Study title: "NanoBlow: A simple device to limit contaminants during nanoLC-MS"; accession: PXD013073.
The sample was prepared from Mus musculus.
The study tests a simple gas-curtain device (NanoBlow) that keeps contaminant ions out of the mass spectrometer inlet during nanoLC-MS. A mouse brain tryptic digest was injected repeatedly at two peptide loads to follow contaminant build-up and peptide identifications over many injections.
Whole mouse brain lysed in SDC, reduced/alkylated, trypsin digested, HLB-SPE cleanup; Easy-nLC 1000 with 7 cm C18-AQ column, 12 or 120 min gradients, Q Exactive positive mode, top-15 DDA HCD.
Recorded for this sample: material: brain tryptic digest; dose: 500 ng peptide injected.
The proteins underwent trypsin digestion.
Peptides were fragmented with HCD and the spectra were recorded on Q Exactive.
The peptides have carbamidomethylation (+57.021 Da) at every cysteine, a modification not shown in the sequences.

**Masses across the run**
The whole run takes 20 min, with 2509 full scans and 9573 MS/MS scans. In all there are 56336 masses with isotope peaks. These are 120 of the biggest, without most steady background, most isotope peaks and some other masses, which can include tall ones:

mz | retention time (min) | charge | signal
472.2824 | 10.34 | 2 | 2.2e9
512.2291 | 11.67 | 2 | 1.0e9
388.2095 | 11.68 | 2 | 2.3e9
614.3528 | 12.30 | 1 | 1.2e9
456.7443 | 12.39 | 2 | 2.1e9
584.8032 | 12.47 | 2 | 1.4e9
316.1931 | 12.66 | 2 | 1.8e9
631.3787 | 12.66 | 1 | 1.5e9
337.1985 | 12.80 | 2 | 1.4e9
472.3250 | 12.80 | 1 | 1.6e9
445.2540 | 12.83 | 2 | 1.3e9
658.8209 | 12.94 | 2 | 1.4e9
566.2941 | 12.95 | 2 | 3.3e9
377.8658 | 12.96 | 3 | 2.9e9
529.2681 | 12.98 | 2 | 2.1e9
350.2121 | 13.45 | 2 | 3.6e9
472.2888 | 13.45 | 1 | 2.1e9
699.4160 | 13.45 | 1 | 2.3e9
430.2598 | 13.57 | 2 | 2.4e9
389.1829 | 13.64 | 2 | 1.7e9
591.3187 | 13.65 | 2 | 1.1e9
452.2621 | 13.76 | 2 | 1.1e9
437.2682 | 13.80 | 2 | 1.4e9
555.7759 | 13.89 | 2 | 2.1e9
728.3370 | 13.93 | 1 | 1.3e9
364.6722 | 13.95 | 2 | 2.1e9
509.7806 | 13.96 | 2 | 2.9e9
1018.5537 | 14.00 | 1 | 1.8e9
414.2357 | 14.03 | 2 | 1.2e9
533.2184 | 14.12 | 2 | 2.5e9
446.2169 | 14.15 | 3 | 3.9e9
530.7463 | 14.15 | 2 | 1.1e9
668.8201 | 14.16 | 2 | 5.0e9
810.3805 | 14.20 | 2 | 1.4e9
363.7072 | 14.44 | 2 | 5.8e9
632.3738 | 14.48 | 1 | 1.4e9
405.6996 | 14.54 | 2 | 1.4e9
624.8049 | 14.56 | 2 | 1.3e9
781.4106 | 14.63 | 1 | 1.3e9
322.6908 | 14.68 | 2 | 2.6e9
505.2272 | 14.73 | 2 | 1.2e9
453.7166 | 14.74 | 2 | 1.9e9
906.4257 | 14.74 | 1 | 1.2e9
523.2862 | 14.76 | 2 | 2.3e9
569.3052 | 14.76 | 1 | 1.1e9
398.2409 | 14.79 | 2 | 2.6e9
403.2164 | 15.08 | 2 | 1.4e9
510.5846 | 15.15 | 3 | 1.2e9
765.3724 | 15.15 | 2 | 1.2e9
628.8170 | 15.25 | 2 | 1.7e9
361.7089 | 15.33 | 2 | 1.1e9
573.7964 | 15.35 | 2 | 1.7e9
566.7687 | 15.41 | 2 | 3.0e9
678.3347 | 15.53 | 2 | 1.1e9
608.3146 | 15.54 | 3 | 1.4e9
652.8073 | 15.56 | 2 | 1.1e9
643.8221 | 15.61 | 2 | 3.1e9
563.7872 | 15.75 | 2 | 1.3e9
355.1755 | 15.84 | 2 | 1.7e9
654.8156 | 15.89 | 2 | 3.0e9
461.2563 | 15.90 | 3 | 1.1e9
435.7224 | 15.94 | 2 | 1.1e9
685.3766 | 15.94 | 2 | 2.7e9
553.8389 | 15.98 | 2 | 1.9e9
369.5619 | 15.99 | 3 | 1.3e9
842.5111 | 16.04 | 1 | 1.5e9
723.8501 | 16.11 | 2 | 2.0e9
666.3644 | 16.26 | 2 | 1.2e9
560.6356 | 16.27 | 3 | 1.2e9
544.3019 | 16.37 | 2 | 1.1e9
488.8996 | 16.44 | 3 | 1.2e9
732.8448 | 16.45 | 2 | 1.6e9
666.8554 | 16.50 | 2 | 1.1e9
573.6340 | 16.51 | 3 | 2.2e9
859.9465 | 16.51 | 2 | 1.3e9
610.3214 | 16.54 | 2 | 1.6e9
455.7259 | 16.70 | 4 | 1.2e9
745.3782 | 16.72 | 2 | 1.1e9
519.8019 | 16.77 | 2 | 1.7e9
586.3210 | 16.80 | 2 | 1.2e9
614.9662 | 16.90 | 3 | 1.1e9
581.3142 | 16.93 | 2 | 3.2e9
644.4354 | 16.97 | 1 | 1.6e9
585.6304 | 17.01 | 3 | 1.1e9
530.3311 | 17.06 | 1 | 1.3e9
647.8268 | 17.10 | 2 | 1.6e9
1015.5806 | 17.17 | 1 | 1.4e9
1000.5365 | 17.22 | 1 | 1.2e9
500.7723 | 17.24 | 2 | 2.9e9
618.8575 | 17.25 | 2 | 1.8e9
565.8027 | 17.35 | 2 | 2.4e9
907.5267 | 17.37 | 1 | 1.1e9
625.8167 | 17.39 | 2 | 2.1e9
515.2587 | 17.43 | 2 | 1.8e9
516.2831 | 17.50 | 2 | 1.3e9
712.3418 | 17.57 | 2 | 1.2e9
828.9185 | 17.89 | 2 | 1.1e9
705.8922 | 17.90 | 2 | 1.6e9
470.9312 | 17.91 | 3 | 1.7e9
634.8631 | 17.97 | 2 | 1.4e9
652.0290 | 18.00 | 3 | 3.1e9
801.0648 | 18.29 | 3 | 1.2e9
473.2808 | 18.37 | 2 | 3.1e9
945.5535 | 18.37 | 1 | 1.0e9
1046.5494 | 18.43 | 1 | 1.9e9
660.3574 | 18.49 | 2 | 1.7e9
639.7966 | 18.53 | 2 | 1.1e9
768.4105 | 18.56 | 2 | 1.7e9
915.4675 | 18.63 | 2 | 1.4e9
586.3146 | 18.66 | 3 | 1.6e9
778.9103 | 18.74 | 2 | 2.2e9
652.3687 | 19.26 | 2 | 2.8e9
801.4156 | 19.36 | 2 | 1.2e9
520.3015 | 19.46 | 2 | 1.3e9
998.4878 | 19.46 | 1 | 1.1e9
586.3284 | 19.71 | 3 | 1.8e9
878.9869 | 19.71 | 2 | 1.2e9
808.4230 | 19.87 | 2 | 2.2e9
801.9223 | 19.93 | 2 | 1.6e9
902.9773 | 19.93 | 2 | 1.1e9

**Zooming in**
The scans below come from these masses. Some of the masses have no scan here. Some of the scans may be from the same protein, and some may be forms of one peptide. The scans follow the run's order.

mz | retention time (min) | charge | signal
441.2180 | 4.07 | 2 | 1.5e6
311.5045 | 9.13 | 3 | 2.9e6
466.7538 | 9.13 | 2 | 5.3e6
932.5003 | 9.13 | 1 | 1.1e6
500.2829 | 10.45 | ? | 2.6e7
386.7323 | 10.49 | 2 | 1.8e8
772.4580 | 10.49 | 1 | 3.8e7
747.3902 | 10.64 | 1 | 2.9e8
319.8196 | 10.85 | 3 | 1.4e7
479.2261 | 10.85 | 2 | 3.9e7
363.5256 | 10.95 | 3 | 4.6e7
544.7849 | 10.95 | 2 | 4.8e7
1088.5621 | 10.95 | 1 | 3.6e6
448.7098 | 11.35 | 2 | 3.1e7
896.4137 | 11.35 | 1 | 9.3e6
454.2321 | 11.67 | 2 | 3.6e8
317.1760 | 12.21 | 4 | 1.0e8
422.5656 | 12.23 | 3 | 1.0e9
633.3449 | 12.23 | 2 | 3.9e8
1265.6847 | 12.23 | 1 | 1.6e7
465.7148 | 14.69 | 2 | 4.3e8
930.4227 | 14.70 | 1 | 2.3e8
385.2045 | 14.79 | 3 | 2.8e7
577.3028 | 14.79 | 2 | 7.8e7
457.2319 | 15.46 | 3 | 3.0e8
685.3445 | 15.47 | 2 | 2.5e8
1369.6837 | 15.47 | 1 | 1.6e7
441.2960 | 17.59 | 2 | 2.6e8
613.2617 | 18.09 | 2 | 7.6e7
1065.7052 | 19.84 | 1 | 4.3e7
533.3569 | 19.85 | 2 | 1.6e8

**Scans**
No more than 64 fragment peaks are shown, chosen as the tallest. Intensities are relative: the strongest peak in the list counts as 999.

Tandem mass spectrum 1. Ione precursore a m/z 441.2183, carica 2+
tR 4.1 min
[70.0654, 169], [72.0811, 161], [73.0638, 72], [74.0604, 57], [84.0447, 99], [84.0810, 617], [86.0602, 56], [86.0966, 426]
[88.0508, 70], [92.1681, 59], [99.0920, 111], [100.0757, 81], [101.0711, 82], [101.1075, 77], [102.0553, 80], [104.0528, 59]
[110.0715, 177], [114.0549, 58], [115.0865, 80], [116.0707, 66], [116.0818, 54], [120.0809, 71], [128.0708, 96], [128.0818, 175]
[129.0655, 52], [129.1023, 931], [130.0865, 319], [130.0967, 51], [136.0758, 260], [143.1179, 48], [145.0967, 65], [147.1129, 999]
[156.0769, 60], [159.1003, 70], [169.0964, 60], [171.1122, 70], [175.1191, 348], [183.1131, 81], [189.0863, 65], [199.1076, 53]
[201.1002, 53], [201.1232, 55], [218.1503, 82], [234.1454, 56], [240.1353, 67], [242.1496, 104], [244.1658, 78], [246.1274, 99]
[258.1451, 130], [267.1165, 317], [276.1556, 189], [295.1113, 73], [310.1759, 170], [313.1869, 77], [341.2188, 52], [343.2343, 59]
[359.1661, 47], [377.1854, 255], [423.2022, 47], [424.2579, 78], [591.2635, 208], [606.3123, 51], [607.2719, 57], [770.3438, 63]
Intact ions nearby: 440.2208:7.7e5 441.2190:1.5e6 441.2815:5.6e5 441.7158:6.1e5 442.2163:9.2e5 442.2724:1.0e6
Peptide call: unassigned

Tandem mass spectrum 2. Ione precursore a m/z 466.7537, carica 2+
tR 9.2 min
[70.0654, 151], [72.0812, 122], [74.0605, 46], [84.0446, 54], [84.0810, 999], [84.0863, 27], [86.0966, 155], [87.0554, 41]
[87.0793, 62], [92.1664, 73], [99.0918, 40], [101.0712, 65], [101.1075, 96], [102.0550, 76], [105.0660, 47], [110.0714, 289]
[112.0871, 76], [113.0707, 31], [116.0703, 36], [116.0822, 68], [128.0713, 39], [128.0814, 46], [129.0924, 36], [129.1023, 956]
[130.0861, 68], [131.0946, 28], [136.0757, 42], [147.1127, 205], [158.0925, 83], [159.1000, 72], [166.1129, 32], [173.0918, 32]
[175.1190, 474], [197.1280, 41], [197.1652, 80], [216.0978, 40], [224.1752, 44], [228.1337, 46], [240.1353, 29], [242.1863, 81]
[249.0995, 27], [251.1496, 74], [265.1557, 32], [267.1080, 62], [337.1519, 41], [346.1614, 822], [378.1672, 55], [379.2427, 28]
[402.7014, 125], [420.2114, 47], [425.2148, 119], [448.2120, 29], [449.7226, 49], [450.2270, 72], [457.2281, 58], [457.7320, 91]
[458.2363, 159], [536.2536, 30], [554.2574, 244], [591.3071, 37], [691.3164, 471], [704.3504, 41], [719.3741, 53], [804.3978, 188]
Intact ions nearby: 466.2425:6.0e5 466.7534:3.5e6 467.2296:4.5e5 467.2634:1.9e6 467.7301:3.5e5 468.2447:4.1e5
Peptide call: KLHEYSR (99%)
Protein: NADH dehydrogenase [ubiquinone] 1 alpha subcomplex subunit 10, mitochondrial (Ndufa10, Q99LC3)
Fragment ions: 175.1190 y1+, 425.2148 y3+, 554.2574 y4+, 691.3164 y5+, 346.1614 y5++, 804.3978 y6+, 402.7014 y6++, 242.1863 b2+, 379.2427 b3+, 158.0925 y1-NH3+, 224.1752 b2-H2O+, 101.1075 a1+, 458.2363 precursor-NH3++, 249.0995 HE-H2O internal, 251.1496 LH internal, 267.1080 HE internal, 84.0446 immonium E-H2O, 84.0810 immonium K-NH3, 86.0966 immonium L/I, 102.0550 immonium E, 110.0714 immonium H, 112.0871 immonium R-NH3, 136.0757 immonium Y

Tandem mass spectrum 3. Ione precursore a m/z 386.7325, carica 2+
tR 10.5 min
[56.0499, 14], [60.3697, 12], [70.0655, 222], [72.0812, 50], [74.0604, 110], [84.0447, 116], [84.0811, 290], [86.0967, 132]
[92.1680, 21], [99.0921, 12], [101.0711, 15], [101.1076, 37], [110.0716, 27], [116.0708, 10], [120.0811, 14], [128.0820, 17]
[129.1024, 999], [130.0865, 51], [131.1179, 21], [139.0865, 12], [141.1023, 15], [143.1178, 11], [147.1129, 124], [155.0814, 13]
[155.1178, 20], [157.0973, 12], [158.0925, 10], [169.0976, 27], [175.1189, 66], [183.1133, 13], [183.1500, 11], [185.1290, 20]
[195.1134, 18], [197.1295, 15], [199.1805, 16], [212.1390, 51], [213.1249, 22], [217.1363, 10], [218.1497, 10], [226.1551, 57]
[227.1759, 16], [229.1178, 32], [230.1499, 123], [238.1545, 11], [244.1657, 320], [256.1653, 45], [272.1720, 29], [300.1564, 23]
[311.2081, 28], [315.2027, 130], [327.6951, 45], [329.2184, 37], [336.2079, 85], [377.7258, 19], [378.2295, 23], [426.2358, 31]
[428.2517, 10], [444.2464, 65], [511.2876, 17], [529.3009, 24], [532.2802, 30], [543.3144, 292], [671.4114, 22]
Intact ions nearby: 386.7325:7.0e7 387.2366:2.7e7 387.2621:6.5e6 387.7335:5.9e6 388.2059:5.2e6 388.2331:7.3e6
Peptide call: TKVEAPK (99%)
Protein: Neurofilament medium polypeptide (Nefm, P08553)
Fragment ions: 147.1129 y1+, 244.1657 y2+, 315.2027 y3+, 444.2464 y4+, 543.3144 y5+, 671.4114 y6+, 336.2079 y6++, 230.1499 b2+, 329.2184 b3+, 529.3009 b5+, 129.1024 y1-H2O+, 130.0865 y1-NH3+, 226.1551 y2-H2O+, 426.2358 y4-H2O+, 327.6951 y6-NH3++, 212.1390 b2-H2O+, 213.1249 b2-NH3+, 311.2081 b3-H2O+, 511.2876 b5-H2O+, 74.0604 a1+, 377.7258 precursor-H2O++, 141.1023 AP-CO internal, 169.0976 AP internal, 229.1178 VE internal, 300.1564 VEA internal, 428.2517 KVEA internal, 70.0655 immonium P, 72.0812 immonium V, 84.0447 immonium E-H2O, 84.0811 immonium K-NH3, 101.1076 immonium K

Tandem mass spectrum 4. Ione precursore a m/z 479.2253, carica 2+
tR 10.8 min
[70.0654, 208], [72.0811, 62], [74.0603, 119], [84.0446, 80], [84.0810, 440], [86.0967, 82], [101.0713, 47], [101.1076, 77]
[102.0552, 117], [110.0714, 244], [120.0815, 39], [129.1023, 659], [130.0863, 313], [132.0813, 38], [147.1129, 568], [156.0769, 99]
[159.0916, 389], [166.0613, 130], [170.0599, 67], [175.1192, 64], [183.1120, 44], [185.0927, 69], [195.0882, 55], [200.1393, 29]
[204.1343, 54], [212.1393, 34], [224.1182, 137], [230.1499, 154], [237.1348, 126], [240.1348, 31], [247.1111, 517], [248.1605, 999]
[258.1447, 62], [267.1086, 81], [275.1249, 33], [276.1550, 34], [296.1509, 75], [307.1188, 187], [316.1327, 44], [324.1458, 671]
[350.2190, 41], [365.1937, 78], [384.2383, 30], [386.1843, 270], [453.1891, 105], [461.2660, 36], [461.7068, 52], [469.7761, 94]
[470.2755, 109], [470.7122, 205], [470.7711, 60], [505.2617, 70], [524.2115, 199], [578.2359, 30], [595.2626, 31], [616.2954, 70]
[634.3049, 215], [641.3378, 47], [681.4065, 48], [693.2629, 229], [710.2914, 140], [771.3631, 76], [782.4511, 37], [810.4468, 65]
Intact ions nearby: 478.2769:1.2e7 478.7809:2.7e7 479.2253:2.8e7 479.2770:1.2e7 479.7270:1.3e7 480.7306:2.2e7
Peptide call: WHEAADTK (99%)
Protein: Dihydropyrimidinase-related protein 1 (Crmp1, P97427)
Fragment ions: 147.1129 y1+, 248.1605 y2+, 505.2617 y5+, 634.3049 y6+, 771.3631 y7+, 386.1843 y7++, 324.1458 b2+, 453.1891 b3+, 595.2626 b5+, 710.2914 b6+, 129.1023 y1-H2O+, 130.0863 y1-NH3+, 230.1499 y2-H2O+, 616.2954 y6-H2O+, 296.1509 a2+, 470.7122 precursor-NH3++, 267.1086 HE internal, 74.0603 immonium T, 84.0446 immonium E-H2O, 84.0810 immonium K-NH3, 101.1076 immonium K, 102.0552 immonium E, 110.0714 immonium H, 159.0916 immonium W

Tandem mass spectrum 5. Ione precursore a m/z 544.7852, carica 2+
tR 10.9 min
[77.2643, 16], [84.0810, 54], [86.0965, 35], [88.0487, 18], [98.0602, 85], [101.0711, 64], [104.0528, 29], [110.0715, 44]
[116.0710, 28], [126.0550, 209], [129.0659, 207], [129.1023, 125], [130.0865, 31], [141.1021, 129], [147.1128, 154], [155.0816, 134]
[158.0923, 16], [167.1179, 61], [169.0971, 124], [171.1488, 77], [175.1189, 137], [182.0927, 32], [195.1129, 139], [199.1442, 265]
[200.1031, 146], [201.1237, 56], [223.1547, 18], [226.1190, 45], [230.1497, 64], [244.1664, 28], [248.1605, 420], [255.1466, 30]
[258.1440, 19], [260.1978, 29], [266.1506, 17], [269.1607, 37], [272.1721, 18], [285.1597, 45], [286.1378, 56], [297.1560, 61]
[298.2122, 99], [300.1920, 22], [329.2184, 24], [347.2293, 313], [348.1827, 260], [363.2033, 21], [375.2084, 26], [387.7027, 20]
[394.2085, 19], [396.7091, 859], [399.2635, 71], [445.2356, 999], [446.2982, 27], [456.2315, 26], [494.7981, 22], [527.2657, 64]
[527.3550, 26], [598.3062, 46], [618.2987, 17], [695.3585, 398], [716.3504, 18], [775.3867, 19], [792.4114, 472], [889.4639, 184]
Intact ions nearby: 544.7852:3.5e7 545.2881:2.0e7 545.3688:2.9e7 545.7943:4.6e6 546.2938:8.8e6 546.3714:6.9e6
Peptide call: GAAPPPAASGHR (99%)
Protein: Microtubule-associated protein 1A (Map1a, Q9QYR6)
Fragment ions: 175.1189 y1+, 456.2315 y4+, 527.2657 y5+, 598.3062 y6+, 695.3585 y7+, 348.1827 y7++, 792.4114 y8+, 396.7091 y8++, 889.4639 y9+, 445.2356 y9++, 129.0659 b2+, 200.1031 b3+, 297.1560 b4+, 394.2085 b5+, 158.0923 y1-NH3+, 775.3867 y8-NH3+, 387.7027 y8-H2O++, 182.0927 b3-H2O+, 101.0711 a2+, 269.1607 a4+, 141.1021 AP-CO internal, 167.1179 PP-CO internal, 169.0971 AP internal, 195.1129 PP internal, 266.1506 APP internal, 363.2033 APPP internal, 110.0715 immonium H

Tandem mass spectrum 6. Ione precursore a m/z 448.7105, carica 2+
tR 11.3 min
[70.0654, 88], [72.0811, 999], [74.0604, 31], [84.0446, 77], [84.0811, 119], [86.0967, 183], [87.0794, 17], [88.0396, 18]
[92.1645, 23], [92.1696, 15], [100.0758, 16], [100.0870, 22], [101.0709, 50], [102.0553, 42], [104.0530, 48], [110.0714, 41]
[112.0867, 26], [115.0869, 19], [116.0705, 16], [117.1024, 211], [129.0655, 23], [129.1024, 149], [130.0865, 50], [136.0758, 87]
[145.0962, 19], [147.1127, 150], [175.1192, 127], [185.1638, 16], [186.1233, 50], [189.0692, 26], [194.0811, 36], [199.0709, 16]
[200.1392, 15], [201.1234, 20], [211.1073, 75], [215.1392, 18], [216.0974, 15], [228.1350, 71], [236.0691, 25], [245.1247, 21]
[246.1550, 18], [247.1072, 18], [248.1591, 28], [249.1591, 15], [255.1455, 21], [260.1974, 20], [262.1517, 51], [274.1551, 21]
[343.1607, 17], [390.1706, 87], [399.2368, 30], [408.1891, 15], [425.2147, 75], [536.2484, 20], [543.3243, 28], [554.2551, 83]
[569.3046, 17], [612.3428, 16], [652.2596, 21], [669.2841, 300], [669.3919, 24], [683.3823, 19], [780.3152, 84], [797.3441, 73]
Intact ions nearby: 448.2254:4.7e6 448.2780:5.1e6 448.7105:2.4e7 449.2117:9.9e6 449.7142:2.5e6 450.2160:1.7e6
Peptide call: VQDEYSR (99%)
Protein: Synaptic vesicle glycoprotein 2A (Sv2a, Q9JIS5)
Fragment ions: 175.1192 y1+, 262.1517 y2+, 425.2147 y3+, 554.2551 y4+, 669.2841 y5+, 797.3441 y6+, 228.1350 b2+, 343.1607 b3+, 245.1247 y2-NH3+, 408.1891 y3-NH3+, 536.2484 y4-H2O+, 652.2596 y5-NH3+, 780.3152 y6-NH3+, 390.1706 y6-H2O++, 211.1073 b2-NH3+, 200.1392 a2+, 72.0811 immonium V, 84.0446 immonium E-H2O, 88.0396 immonium D, 101.0709 immonium Q, 102.0553 immonium E, 112.0867 immonium R-NH3, 136.0758 immonium Y

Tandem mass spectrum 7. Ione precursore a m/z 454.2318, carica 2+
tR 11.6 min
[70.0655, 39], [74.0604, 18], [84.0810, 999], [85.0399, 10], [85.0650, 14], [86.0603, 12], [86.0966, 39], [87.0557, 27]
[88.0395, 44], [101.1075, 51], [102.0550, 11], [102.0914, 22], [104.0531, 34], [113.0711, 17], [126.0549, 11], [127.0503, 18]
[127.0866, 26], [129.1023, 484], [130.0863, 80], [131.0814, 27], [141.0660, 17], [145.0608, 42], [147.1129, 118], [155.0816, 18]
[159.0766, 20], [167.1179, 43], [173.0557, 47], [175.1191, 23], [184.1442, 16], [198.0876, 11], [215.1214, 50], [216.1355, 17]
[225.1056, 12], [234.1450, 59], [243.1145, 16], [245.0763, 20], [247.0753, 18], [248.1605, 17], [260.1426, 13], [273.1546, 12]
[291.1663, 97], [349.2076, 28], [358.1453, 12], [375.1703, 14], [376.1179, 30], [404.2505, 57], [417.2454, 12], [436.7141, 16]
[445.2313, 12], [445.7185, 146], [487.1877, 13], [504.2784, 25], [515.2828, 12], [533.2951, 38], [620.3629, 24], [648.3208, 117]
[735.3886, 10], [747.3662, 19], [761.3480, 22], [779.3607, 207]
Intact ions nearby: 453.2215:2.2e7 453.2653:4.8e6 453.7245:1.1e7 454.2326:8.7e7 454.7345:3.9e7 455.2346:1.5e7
Peptide call: KMDELGSK (99%)
Protein: Claudin-11 (Cldn11, Q60771)
Fragment ions: 147.1129 y1+, 234.1450 y2+, 291.1663 y3+, 404.2505 y4+, 533.2951 y5+, 648.3208 y6+, 779.3607 y7+, 260.1426 b2+, 375.1703 b3+, 761.3480 b7+, 129.1023 y1-H2O+, 130.0863 y1-NH3+, 216.1355 y2-H2O+, 273.1546 y3-H2O+, 515.2828 y5-H2O+, 243.1145 b2-NH3+, 358.1453 b3-NH3+, 487.1877 b4-NH3+, 101.1075 a1+, 445.7185 precursor-NH3++, 376.1179 MDE internal, 84.0810 immonium K-NH3, 86.0966 immonium L/I, 88.0395 immonium D, 102.0550 immonium E, 104.0531 immonium M

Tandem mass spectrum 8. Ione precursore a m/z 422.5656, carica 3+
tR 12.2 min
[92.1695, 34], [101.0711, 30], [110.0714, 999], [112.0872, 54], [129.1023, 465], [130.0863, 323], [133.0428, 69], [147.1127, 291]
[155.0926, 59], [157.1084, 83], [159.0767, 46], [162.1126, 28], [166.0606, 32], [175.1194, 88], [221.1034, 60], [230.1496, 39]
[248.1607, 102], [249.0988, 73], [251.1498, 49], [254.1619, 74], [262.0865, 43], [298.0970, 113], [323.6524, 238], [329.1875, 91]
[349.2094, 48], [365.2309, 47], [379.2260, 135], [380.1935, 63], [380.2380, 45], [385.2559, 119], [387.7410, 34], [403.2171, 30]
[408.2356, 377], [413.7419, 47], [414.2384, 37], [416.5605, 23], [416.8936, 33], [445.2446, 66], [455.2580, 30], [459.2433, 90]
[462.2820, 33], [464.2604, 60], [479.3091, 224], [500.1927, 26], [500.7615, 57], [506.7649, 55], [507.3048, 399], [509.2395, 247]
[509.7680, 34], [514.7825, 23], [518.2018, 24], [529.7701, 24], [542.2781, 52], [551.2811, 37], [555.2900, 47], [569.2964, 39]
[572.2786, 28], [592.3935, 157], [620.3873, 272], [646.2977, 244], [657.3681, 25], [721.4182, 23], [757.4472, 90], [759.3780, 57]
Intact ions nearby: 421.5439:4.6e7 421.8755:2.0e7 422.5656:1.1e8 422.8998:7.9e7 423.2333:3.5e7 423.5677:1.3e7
Peptide call: RPPGVLHCTTK (99%)
Protein: 2',3'-cyclic-nucleotide 3'-phosphodiesterase (Cnp, P16330)
Fragment ions: 147.1127 y1+, 248.1607 y2+, 349.2094 y3+, 509.2395 y4+, 646.2977 y5+, 323.6524 y5++, 759.3780 y6+, 380.1935 y6++, 506.7649 y9++, 555.2900 y10++, 254.1619 b2+, 408.2356 b4+, 507.3048 b5+, 620.3873 b6+, 757.4472 b7+, 379.2260 b7++, 459.2433 b8++, 509.7680 b9++, 129.1023 y1-H2O+, 130.0863 y1-NH3+, 230.1496 y2-H2O+, 500.7615 b9-H2O++, 551.2811 b10-H2O++, 380.2380 a4+, 479.3091 a5+, 592.3935 a6+, 416.5605 precursor-H2O+++, 416.8936 precursor-NH3+++, 251.1498 LH internal, 262.0865 CT internal, 298.0970 HC internal, 500.1927 HCTT internal, 110.0714 immonium H, 112.0872 immonium R-NH3, 133.0428 immonium C(cam)

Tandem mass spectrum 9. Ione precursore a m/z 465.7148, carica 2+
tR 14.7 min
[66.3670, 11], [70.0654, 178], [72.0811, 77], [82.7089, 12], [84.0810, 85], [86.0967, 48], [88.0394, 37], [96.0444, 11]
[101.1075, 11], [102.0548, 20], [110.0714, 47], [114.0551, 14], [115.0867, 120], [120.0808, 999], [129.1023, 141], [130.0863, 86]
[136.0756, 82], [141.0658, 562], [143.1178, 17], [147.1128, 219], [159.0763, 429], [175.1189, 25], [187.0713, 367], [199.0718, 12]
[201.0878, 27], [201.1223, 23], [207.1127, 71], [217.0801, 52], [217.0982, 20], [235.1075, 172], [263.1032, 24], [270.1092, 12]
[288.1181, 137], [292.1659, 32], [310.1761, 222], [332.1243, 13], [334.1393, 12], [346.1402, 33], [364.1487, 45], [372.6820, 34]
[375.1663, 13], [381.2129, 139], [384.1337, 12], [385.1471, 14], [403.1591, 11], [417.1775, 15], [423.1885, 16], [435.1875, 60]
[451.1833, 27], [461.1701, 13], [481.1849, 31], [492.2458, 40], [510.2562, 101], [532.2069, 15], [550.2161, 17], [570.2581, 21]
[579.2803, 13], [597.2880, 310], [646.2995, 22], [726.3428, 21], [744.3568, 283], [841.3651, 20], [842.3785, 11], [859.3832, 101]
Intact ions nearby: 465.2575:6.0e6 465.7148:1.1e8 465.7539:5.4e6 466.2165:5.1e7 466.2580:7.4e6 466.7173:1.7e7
Peptide call: ADFSEAYK (99%)
Protein: 2',3'-cyclic-nucleotide 3'-phosphodiesterase (Cnp, P16330)
Fragment ions: 147.1128 y1+, 310.1761 y2+, 381.2129 y3+, 510.2562 y4+, 597.2880 y5+, 744.3568 y6+, 372.6820 y6++, 859.3832 y7+, 187.0713 b2+, 334.1393 b3+, 550.2161 b5+, 129.1023 y1-H2O+, 130.0863 y1-NH3+, 292.1659 y2-H2O+, 492.2458 y4-H2O+, 579.2803 y5-H2O+, 726.3428 y6-H2O+, 841.3651 y7-H2O+, 403.1591 b4-H2O+, 532.2069 b5-H2O+, 159.0763 a2+, 199.0718 SE-H2O internal, 201.0878 EA internal, 207.1127 FS-CO internal, 217.0801 SE internal, 217.0982 FS-H2O internal, 235.1075 FS internal, 263.1032 DF internal, 270.1092 SEA-H2O internal, 288.1181 SEA internal, 346.1402 FSE-H2O internal, 364.1487 FSE internal, 435.1875 FSEA internal, 451.1833 SEAY internal, 84.0810 immonium K-NH3, 88.0394 immonium D, 101.1075 immonium K, 102.0548 immonium E, 120.0808 immonium F, 136.0756 immonium Y

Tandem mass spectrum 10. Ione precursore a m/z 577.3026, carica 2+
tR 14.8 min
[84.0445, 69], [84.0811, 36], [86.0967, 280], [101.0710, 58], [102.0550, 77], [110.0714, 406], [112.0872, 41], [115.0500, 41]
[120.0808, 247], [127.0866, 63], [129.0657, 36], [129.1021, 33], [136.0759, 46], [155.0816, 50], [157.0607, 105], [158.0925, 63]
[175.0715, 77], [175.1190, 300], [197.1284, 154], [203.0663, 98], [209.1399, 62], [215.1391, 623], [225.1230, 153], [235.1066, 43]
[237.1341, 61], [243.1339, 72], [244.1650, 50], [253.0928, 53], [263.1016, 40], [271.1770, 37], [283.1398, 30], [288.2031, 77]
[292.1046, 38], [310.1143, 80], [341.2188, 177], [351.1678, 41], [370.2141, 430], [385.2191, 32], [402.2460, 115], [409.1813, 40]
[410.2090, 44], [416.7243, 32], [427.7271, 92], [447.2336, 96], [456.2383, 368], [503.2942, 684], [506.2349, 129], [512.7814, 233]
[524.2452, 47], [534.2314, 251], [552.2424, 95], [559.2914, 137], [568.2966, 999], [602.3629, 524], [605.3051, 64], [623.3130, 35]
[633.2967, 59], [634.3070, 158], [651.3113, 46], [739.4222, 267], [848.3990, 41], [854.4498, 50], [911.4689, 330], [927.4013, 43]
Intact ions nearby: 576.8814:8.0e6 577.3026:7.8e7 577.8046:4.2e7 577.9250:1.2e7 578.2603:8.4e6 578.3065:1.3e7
Peptide call: ELGDHVTNLR (99%)
Protein: Ferritin heavy chain (Fth1, P09528)
Fragment ions: 175.1190 y1+, 288.2031 y2+, 402.2460 y3+, 503.2942 y4+, 602.3629 y5+, 739.4222 y6+, 370.2141 y6++, 854.4498 y7+, 427.7271 y7++, 911.4689 y8+, 456.2383 y8++, 512.7814 y9++, 243.1339 b2+, 552.2424 b5+, 651.3113 b6+, 158.0925 y1-NH3+, 271.1770 y2-NH3+, 385.2191 y3-NH3+, 447.2336 y8-H2O++, 225.1230 b2-H2O+, 534.2314 b5-H2O+, 633.2967 b6-H2O+, 102.0550 a1+, 215.1391 a2+, 524.2452 a5+, 623.3130 a6+, 568.2966 precursor-H2O++, 209.1399 HV-CO internal, 237.1341 HV internal, 253.0928 DH internal, 310.1143 GDH internal, 409.1813 GDHV internal, 84.0445 immonium E-H2O, 86.0967 immonium L/I, 110.0714 immonium H, 112.0872 immonium R-NH3

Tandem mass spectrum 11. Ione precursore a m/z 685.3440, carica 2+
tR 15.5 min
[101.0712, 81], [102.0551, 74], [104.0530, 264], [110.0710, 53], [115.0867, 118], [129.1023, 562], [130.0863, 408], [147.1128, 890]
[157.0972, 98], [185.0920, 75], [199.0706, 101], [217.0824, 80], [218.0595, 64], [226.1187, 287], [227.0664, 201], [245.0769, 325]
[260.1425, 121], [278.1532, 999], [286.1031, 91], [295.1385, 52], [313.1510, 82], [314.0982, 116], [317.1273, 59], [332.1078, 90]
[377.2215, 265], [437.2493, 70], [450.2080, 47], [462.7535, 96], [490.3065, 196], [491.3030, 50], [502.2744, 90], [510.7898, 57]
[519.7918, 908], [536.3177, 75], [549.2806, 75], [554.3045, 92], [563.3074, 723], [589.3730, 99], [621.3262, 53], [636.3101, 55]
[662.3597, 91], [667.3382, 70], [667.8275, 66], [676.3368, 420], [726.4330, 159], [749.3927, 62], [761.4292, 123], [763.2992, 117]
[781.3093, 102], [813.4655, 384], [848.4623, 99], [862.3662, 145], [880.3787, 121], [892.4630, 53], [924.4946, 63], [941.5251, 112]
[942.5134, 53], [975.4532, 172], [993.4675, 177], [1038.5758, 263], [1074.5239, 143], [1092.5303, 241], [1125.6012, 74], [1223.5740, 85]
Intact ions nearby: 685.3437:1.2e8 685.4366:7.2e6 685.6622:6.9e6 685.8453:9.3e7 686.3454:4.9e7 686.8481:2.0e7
Peptide call: EDSPQSHVLVMK (99%)
Protein: Sodium/potassium-transporting ATPase subunit alpha-2 (Atp1a2, Q6PIE5)
Fragment ions: 147.1128 y1+, 278.1532 y2+, 377.2215 y3+, 490.3065 y4+, 589.3730 y5+, 726.4330 y6+, 813.4655 y7+, 941.5251 y8+, 1038.5758 y9+, 519.7918 y9++, 1125.6012 y10+, 563.3074 y10++, 245.0769 b2+, 332.1078 b3+, 781.3093 b7+, 880.3787 b8+, 993.4675 b9+, 1092.5303 b10+, 1223.5740 b11+, 129.1023 y1-H2O+, 130.0863 y1-NH3+, 260.1425 y2-H2O+, 924.4946 y8-NH3+, 462.7535 y8-NH3++, 510.7898 y9-H2O++, 554.3045 y10-H2O++, 227.0664 b2-H2O+, 314.0982 b3-H2O+, 763.2992 b7-H2O+, 862.3662 b8-H2O+, 975.4532 b9-H2O+, 1074.5239 b10-H2O+, 102.0551 a1+, 217.0824 a2+, 676.3368 precursor-H2O++, 157.0972 SP-CO internal, 185.0920 SP internal, 226.1187 PQ internal, 295.1385 SPQ-H2O internal, 313.1510 SPQ internal, 437.2493 SHVL internal, 450.2080 PQSH internal, 549.2806 PQSHV internal, 662.3597 PQSHVL internal, 101.0712 immonium Q, 104.0530 immonium M, 110.0710 immonium H

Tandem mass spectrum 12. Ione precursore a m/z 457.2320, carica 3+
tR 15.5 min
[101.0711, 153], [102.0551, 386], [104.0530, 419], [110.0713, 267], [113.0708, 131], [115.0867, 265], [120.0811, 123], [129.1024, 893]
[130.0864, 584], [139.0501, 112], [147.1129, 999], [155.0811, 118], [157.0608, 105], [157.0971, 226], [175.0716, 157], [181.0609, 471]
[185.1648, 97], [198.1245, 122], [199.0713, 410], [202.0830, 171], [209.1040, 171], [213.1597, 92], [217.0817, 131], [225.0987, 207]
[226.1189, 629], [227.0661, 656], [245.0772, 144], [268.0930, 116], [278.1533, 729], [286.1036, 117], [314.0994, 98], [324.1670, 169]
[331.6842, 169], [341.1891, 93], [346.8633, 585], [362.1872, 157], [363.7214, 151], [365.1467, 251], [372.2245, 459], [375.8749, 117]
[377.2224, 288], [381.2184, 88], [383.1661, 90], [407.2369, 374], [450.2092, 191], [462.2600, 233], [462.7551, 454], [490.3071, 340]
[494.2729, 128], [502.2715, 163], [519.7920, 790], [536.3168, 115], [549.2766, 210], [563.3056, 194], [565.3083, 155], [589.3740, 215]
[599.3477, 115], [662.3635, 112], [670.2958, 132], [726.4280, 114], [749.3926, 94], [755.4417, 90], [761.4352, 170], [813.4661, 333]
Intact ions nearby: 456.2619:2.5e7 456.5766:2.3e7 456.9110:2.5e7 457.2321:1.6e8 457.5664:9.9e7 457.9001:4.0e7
Same neutral mass as scan 11, at another charge and at about the same time. Recurring here: scan 11's y2+, y3+, y4+, y5+, y6+, y7+, y9++ and y10++.
Peptide call: EDSPQSHVLVMK (99%)
Protein: Sodium/potassium-transporting ATPase subunit alpha-2 (Atp1a2, Q6PIE5)
Fragment ions: 147.1129 y1+, 278.1533 y2+, 377.2224 y3+, 490.3071 y4+, 589.3740 y5+, 726.4280 y6+, 363.7214 y6++, 813.4661 y7+, 407.2369 y7++, 519.7920 y9++, 346.8633 y9+++, 563.3056 y10++, 375.8749 y10+++, 245.0772 b2+, 129.1024 y1-H2O+, 130.0864 y1-NH3+, 462.2600 y8-H2O++, 462.7551 y8-NH3++, 227.0661 b2-H2O+, 314.0994 b3-H2O+, 102.0551 a1+, 217.0817 a2+, 185.1648 VL-CO internal, 198.1245 PQ-CO internal, 213.1597 VL internal, 225.0987 SH internal, 226.1189 PQ internal, 324.1670 SHV internal, 450.2092 PQSH internal, 549.2766 PQSHV internal, 662.3635 PQSHVL internal, 101.0711 immonium Q, 104.0530 immonium M, 110.0713 immonium H
Apparently also in the isolation window: AHSSMVGVNLPQK (3+, m/z 456.58): 209.1040 b2+, 372.2245 y3+, 383.1661 b4+, 599.3477 y5+, 670.2958 b7+, 755.4417 y7+

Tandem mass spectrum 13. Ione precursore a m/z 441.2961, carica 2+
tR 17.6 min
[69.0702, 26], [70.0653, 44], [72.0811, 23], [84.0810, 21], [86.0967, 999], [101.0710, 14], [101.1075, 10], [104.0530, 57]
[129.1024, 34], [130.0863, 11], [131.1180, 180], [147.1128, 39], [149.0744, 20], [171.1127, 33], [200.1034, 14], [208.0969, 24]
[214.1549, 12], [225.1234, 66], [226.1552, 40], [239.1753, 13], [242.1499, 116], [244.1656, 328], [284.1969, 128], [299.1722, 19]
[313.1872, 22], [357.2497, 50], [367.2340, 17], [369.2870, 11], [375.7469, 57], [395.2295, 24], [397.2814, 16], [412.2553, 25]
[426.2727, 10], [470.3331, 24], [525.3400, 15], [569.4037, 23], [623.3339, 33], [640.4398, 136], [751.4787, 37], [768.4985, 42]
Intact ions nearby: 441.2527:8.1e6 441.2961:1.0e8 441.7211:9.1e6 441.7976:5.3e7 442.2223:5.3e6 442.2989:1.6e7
Peptide call: not identified

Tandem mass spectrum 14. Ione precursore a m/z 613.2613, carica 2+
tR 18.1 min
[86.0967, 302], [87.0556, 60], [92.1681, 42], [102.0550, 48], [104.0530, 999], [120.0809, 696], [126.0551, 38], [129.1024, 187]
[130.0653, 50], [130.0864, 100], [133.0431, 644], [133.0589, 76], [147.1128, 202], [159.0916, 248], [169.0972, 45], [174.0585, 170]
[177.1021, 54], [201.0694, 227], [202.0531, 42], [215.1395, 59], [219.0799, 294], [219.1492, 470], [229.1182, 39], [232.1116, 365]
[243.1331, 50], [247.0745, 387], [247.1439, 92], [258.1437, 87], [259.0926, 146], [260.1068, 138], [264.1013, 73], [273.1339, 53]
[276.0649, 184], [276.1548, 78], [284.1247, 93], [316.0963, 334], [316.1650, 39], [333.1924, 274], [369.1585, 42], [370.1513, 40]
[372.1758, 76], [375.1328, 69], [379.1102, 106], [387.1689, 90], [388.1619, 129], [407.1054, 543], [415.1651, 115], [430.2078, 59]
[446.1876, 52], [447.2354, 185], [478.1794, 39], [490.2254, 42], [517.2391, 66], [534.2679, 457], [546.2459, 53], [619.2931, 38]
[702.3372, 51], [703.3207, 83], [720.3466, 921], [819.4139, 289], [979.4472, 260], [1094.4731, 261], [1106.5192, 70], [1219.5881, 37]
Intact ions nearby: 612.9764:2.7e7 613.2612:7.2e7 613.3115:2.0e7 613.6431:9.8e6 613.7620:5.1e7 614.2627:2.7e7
Peptide call: MDCVWSNWK (99%)
Protein: Reticulon (Rtn1, A3QM89)
Fragment ions: 147.1128 y1+, 333.1924 y2+, 447.2354 y3+, 534.2679 y4+, 720.3466 y5+, 819.4139 y6+, 979.4472 y7+, 490.2254 y7++, 1094.4731 y8+, 247.0745 b2+, 407.1054 b3+, 129.1024 y1-H2O+, 130.0864 y1-NH3+, 316.1650 y2-NH3+, 430.2078 y3-NH3+, 517.2391 y4-NH3+, 702.3372 y5-H2O+, 703.3207 y5-NH3+, 219.0799 a2+, 379.1102 a3+, 232.1116 CV-CO internal, 260.1068 CV internal, 276.0649 DC internal, 370.1513 WSN-H2O internal, 375.1328 DCV internal, 388.1619 WSN internal, 446.1876 CVW internal, 87.0556 immonium N, 104.0530 immonium M, 133.0431 immonium C(cam), 159.0916 immonium W

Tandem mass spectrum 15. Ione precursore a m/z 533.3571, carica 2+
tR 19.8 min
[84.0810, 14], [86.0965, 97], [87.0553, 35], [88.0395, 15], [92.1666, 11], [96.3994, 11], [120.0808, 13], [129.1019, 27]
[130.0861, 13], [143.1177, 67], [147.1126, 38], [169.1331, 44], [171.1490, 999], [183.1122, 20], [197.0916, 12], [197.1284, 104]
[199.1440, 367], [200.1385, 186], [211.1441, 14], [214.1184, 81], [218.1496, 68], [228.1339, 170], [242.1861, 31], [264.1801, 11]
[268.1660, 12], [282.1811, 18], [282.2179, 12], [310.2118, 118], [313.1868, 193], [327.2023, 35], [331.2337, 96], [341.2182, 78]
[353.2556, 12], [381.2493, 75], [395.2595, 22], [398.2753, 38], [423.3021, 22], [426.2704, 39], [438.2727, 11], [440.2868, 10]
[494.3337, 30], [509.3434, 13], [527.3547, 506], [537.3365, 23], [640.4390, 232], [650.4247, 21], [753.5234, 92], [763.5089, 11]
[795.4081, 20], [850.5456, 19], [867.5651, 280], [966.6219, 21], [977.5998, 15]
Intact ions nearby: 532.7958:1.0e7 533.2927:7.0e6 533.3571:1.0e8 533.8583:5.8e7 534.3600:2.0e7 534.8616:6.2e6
Peptide call: VVNIIPVIAK (99%)
Protein: Neuronal-specific septin-3 (Septin3, Q9Z1S5)
Fragment ions: 147.1126 y1+, 218.1496 y2+, 331.2337 y3+, 527.3547 y5+, 264.1801 y5++, 640.4390 y6+, 753.5234 y7+, 867.5651 y8+, 199.1440 b2+, 313.1868 b3+, 426.2704 b4+, 129.1019 y1-H2O+, 130.0861 y1-NH3+, 200.1385 y2-H2O+, 850.5456 y8-NH3+, 171.1490 a2+, 398.2753 a4+, 169.1331 PV-CO internal, 197.1284 PV internal, 211.1441 IP internal, 214.1184 VN internal, 228.1339 NI internal, 310.2118 IPV internal, 327.2023 VNI internal, 341.2182 NII internal, 381.2493 PVIA internal, 438.2727 NIIP internal, 440.2868 VNII internal, 84.0810 immonium K-NH3, 86.0965 immonium L/I, 87.0553 immonium N

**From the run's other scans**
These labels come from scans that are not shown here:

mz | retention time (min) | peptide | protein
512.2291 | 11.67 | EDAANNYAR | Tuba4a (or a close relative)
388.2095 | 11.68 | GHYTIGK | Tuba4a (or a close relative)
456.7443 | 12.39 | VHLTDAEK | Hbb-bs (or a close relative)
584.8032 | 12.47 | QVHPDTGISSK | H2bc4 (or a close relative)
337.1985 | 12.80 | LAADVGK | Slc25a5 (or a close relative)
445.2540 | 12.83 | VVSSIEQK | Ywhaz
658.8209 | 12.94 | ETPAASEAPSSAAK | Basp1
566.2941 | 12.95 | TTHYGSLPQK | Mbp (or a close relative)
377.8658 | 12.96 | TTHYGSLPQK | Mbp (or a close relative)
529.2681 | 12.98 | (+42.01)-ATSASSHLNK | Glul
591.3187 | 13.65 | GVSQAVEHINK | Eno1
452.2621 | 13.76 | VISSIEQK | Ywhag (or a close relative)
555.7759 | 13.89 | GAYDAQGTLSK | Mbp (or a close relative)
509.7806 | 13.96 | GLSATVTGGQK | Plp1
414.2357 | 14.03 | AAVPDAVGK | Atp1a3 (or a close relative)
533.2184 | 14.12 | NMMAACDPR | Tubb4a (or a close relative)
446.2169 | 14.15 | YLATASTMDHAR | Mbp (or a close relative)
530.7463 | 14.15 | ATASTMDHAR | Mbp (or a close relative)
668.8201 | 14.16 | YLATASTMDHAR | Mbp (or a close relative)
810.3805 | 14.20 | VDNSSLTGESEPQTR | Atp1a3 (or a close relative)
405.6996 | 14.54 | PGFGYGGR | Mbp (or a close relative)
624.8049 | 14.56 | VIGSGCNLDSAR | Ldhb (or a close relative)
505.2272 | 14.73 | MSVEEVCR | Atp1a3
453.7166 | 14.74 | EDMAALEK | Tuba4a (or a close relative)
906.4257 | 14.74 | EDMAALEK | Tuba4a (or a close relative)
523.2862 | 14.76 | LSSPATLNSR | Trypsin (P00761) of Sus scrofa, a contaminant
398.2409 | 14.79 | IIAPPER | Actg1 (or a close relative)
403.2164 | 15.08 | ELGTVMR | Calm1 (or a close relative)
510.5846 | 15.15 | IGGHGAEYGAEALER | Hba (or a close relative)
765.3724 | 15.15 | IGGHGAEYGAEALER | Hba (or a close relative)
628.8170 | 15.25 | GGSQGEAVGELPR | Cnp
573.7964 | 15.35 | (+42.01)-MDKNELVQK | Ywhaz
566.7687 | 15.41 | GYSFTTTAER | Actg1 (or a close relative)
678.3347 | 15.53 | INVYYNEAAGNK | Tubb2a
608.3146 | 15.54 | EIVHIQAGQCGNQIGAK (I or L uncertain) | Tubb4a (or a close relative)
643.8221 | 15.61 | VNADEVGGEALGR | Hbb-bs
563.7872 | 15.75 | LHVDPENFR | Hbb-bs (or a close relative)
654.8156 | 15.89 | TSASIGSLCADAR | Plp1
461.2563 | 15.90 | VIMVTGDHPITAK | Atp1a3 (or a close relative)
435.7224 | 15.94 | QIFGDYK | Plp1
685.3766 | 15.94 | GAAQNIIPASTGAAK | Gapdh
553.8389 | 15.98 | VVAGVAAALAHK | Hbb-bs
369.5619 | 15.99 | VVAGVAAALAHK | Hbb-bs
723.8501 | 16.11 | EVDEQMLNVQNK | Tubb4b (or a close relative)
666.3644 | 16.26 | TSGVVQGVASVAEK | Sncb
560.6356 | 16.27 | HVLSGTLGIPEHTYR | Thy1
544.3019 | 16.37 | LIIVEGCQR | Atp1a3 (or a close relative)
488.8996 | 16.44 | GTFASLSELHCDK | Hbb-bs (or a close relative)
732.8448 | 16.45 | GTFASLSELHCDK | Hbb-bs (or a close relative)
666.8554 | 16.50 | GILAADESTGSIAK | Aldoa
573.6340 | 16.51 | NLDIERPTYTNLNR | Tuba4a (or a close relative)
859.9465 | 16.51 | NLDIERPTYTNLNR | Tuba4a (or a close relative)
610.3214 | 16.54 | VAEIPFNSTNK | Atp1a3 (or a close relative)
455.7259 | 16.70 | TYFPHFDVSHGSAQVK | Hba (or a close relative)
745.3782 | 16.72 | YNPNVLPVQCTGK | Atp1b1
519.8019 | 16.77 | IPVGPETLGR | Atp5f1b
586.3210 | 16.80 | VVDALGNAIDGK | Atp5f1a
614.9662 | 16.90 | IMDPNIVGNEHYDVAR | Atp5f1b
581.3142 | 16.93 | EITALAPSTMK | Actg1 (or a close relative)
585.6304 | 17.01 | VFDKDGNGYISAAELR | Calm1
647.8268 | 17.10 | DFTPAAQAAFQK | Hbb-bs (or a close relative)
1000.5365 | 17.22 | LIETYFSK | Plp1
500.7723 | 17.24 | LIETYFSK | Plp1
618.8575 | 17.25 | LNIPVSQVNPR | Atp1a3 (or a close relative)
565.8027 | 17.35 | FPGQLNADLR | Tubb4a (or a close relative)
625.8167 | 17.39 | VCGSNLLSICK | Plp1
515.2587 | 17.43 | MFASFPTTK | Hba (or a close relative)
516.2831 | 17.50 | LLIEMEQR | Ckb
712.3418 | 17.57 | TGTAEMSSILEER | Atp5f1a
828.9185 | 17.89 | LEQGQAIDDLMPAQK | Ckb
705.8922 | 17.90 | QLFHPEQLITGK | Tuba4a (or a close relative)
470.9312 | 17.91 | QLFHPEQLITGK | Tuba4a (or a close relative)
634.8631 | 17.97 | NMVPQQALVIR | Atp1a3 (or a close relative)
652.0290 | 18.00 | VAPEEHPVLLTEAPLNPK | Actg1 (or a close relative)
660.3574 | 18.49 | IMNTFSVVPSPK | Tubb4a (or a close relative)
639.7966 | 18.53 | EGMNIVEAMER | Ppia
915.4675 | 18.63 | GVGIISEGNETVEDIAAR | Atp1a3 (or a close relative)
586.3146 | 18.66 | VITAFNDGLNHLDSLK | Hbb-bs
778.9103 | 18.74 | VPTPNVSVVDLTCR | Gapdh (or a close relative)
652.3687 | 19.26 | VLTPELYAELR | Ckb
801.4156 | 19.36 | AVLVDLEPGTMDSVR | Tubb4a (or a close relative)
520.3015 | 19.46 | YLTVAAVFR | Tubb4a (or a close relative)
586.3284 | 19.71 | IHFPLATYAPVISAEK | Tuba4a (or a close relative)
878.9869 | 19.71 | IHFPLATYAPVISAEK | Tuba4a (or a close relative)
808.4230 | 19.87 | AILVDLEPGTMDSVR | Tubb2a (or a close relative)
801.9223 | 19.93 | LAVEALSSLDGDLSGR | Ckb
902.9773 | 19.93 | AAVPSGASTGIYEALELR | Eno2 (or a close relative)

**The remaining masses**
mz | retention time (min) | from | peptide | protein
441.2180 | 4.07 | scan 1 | not assigned | -
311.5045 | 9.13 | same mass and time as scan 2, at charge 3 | KLHEYSR | Ndufa10
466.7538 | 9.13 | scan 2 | KLHEYSR | Ndufa10
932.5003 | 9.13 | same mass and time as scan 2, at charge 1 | KLHEYSR | Ndufa10
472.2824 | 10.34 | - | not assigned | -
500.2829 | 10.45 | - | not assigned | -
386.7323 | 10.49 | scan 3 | TKVEAPK | Nefm
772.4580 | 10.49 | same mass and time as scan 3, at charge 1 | TKVEAPK | Nefm
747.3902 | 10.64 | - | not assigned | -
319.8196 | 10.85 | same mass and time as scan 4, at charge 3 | WHEAADTK | Crmp1
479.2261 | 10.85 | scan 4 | WHEAADTK | Crmp1
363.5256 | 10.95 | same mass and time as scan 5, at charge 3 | GAAPPPAASGHR | Map1a
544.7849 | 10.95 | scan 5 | GAAPPPAASGHR | Map1a
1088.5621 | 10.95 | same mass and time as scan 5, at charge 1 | GAAPPPAASGHR | Map1a
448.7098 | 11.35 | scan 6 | VQDEYSR | Sv2a
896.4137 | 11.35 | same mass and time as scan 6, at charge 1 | VQDEYSR | Sv2a
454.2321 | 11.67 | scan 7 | KMDELGSK | Cldn11
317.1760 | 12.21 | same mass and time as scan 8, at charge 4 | RPPGVLHCTTK | Cnp
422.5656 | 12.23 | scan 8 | RPPGVLHCTTK | Cnp
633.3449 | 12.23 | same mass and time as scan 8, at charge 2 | RPPGVLHCTTK | Cnp
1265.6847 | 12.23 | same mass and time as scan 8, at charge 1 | RPPGVLHCTTK | Cnp
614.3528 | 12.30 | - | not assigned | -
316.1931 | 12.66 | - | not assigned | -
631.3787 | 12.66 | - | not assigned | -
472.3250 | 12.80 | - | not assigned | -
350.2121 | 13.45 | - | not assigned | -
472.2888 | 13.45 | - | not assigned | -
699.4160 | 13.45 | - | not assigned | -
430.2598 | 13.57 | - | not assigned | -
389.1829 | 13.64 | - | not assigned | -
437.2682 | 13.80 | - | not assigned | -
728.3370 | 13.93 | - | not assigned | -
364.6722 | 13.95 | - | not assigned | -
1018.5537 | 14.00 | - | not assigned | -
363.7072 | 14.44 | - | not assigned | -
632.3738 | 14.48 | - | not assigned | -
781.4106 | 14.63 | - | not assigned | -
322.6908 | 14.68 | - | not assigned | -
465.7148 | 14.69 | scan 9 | ADFSEAYK | Cnp
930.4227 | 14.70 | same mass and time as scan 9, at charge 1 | ADFSEAYK | Cnp
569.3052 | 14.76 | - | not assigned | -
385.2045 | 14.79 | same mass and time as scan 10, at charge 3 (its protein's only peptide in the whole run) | ELGDHVTNLR | Fth1 (rests on one peptide)
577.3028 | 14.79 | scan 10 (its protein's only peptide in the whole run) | ELGDHVTNLR | Fth1 (rests on one peptide)
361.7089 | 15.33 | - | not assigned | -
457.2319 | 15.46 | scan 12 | EDSPQSHVLVMK | Atp1a2
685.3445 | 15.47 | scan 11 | EDSPQSHVLVMK | Atp1a2
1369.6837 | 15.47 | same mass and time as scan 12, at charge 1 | EDSPQSHVLVMK | Atp1a2
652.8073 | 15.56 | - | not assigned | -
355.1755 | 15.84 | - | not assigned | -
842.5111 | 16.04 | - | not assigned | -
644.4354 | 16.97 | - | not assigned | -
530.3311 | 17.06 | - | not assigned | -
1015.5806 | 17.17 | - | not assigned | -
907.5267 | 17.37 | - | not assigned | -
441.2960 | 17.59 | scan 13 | not assigned | -
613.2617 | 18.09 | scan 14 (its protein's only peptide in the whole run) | MDCVWSNWK | Rtn1 (rests on one peptide)
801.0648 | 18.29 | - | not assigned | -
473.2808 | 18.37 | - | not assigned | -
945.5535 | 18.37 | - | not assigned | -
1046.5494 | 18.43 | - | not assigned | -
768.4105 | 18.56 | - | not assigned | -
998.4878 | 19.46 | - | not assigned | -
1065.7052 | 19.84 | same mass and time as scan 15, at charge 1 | VVNIIPVIAK | Septin3
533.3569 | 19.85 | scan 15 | VVNIIPVIAK | Septin3

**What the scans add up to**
- Scans 8 and 9: 2 peptides of 2',3'-cyclic-nucleotide 3'-phosphodiesterase (Cnp, P16330). These scans cover residues 94-101 and 244-254 of its 420 residues.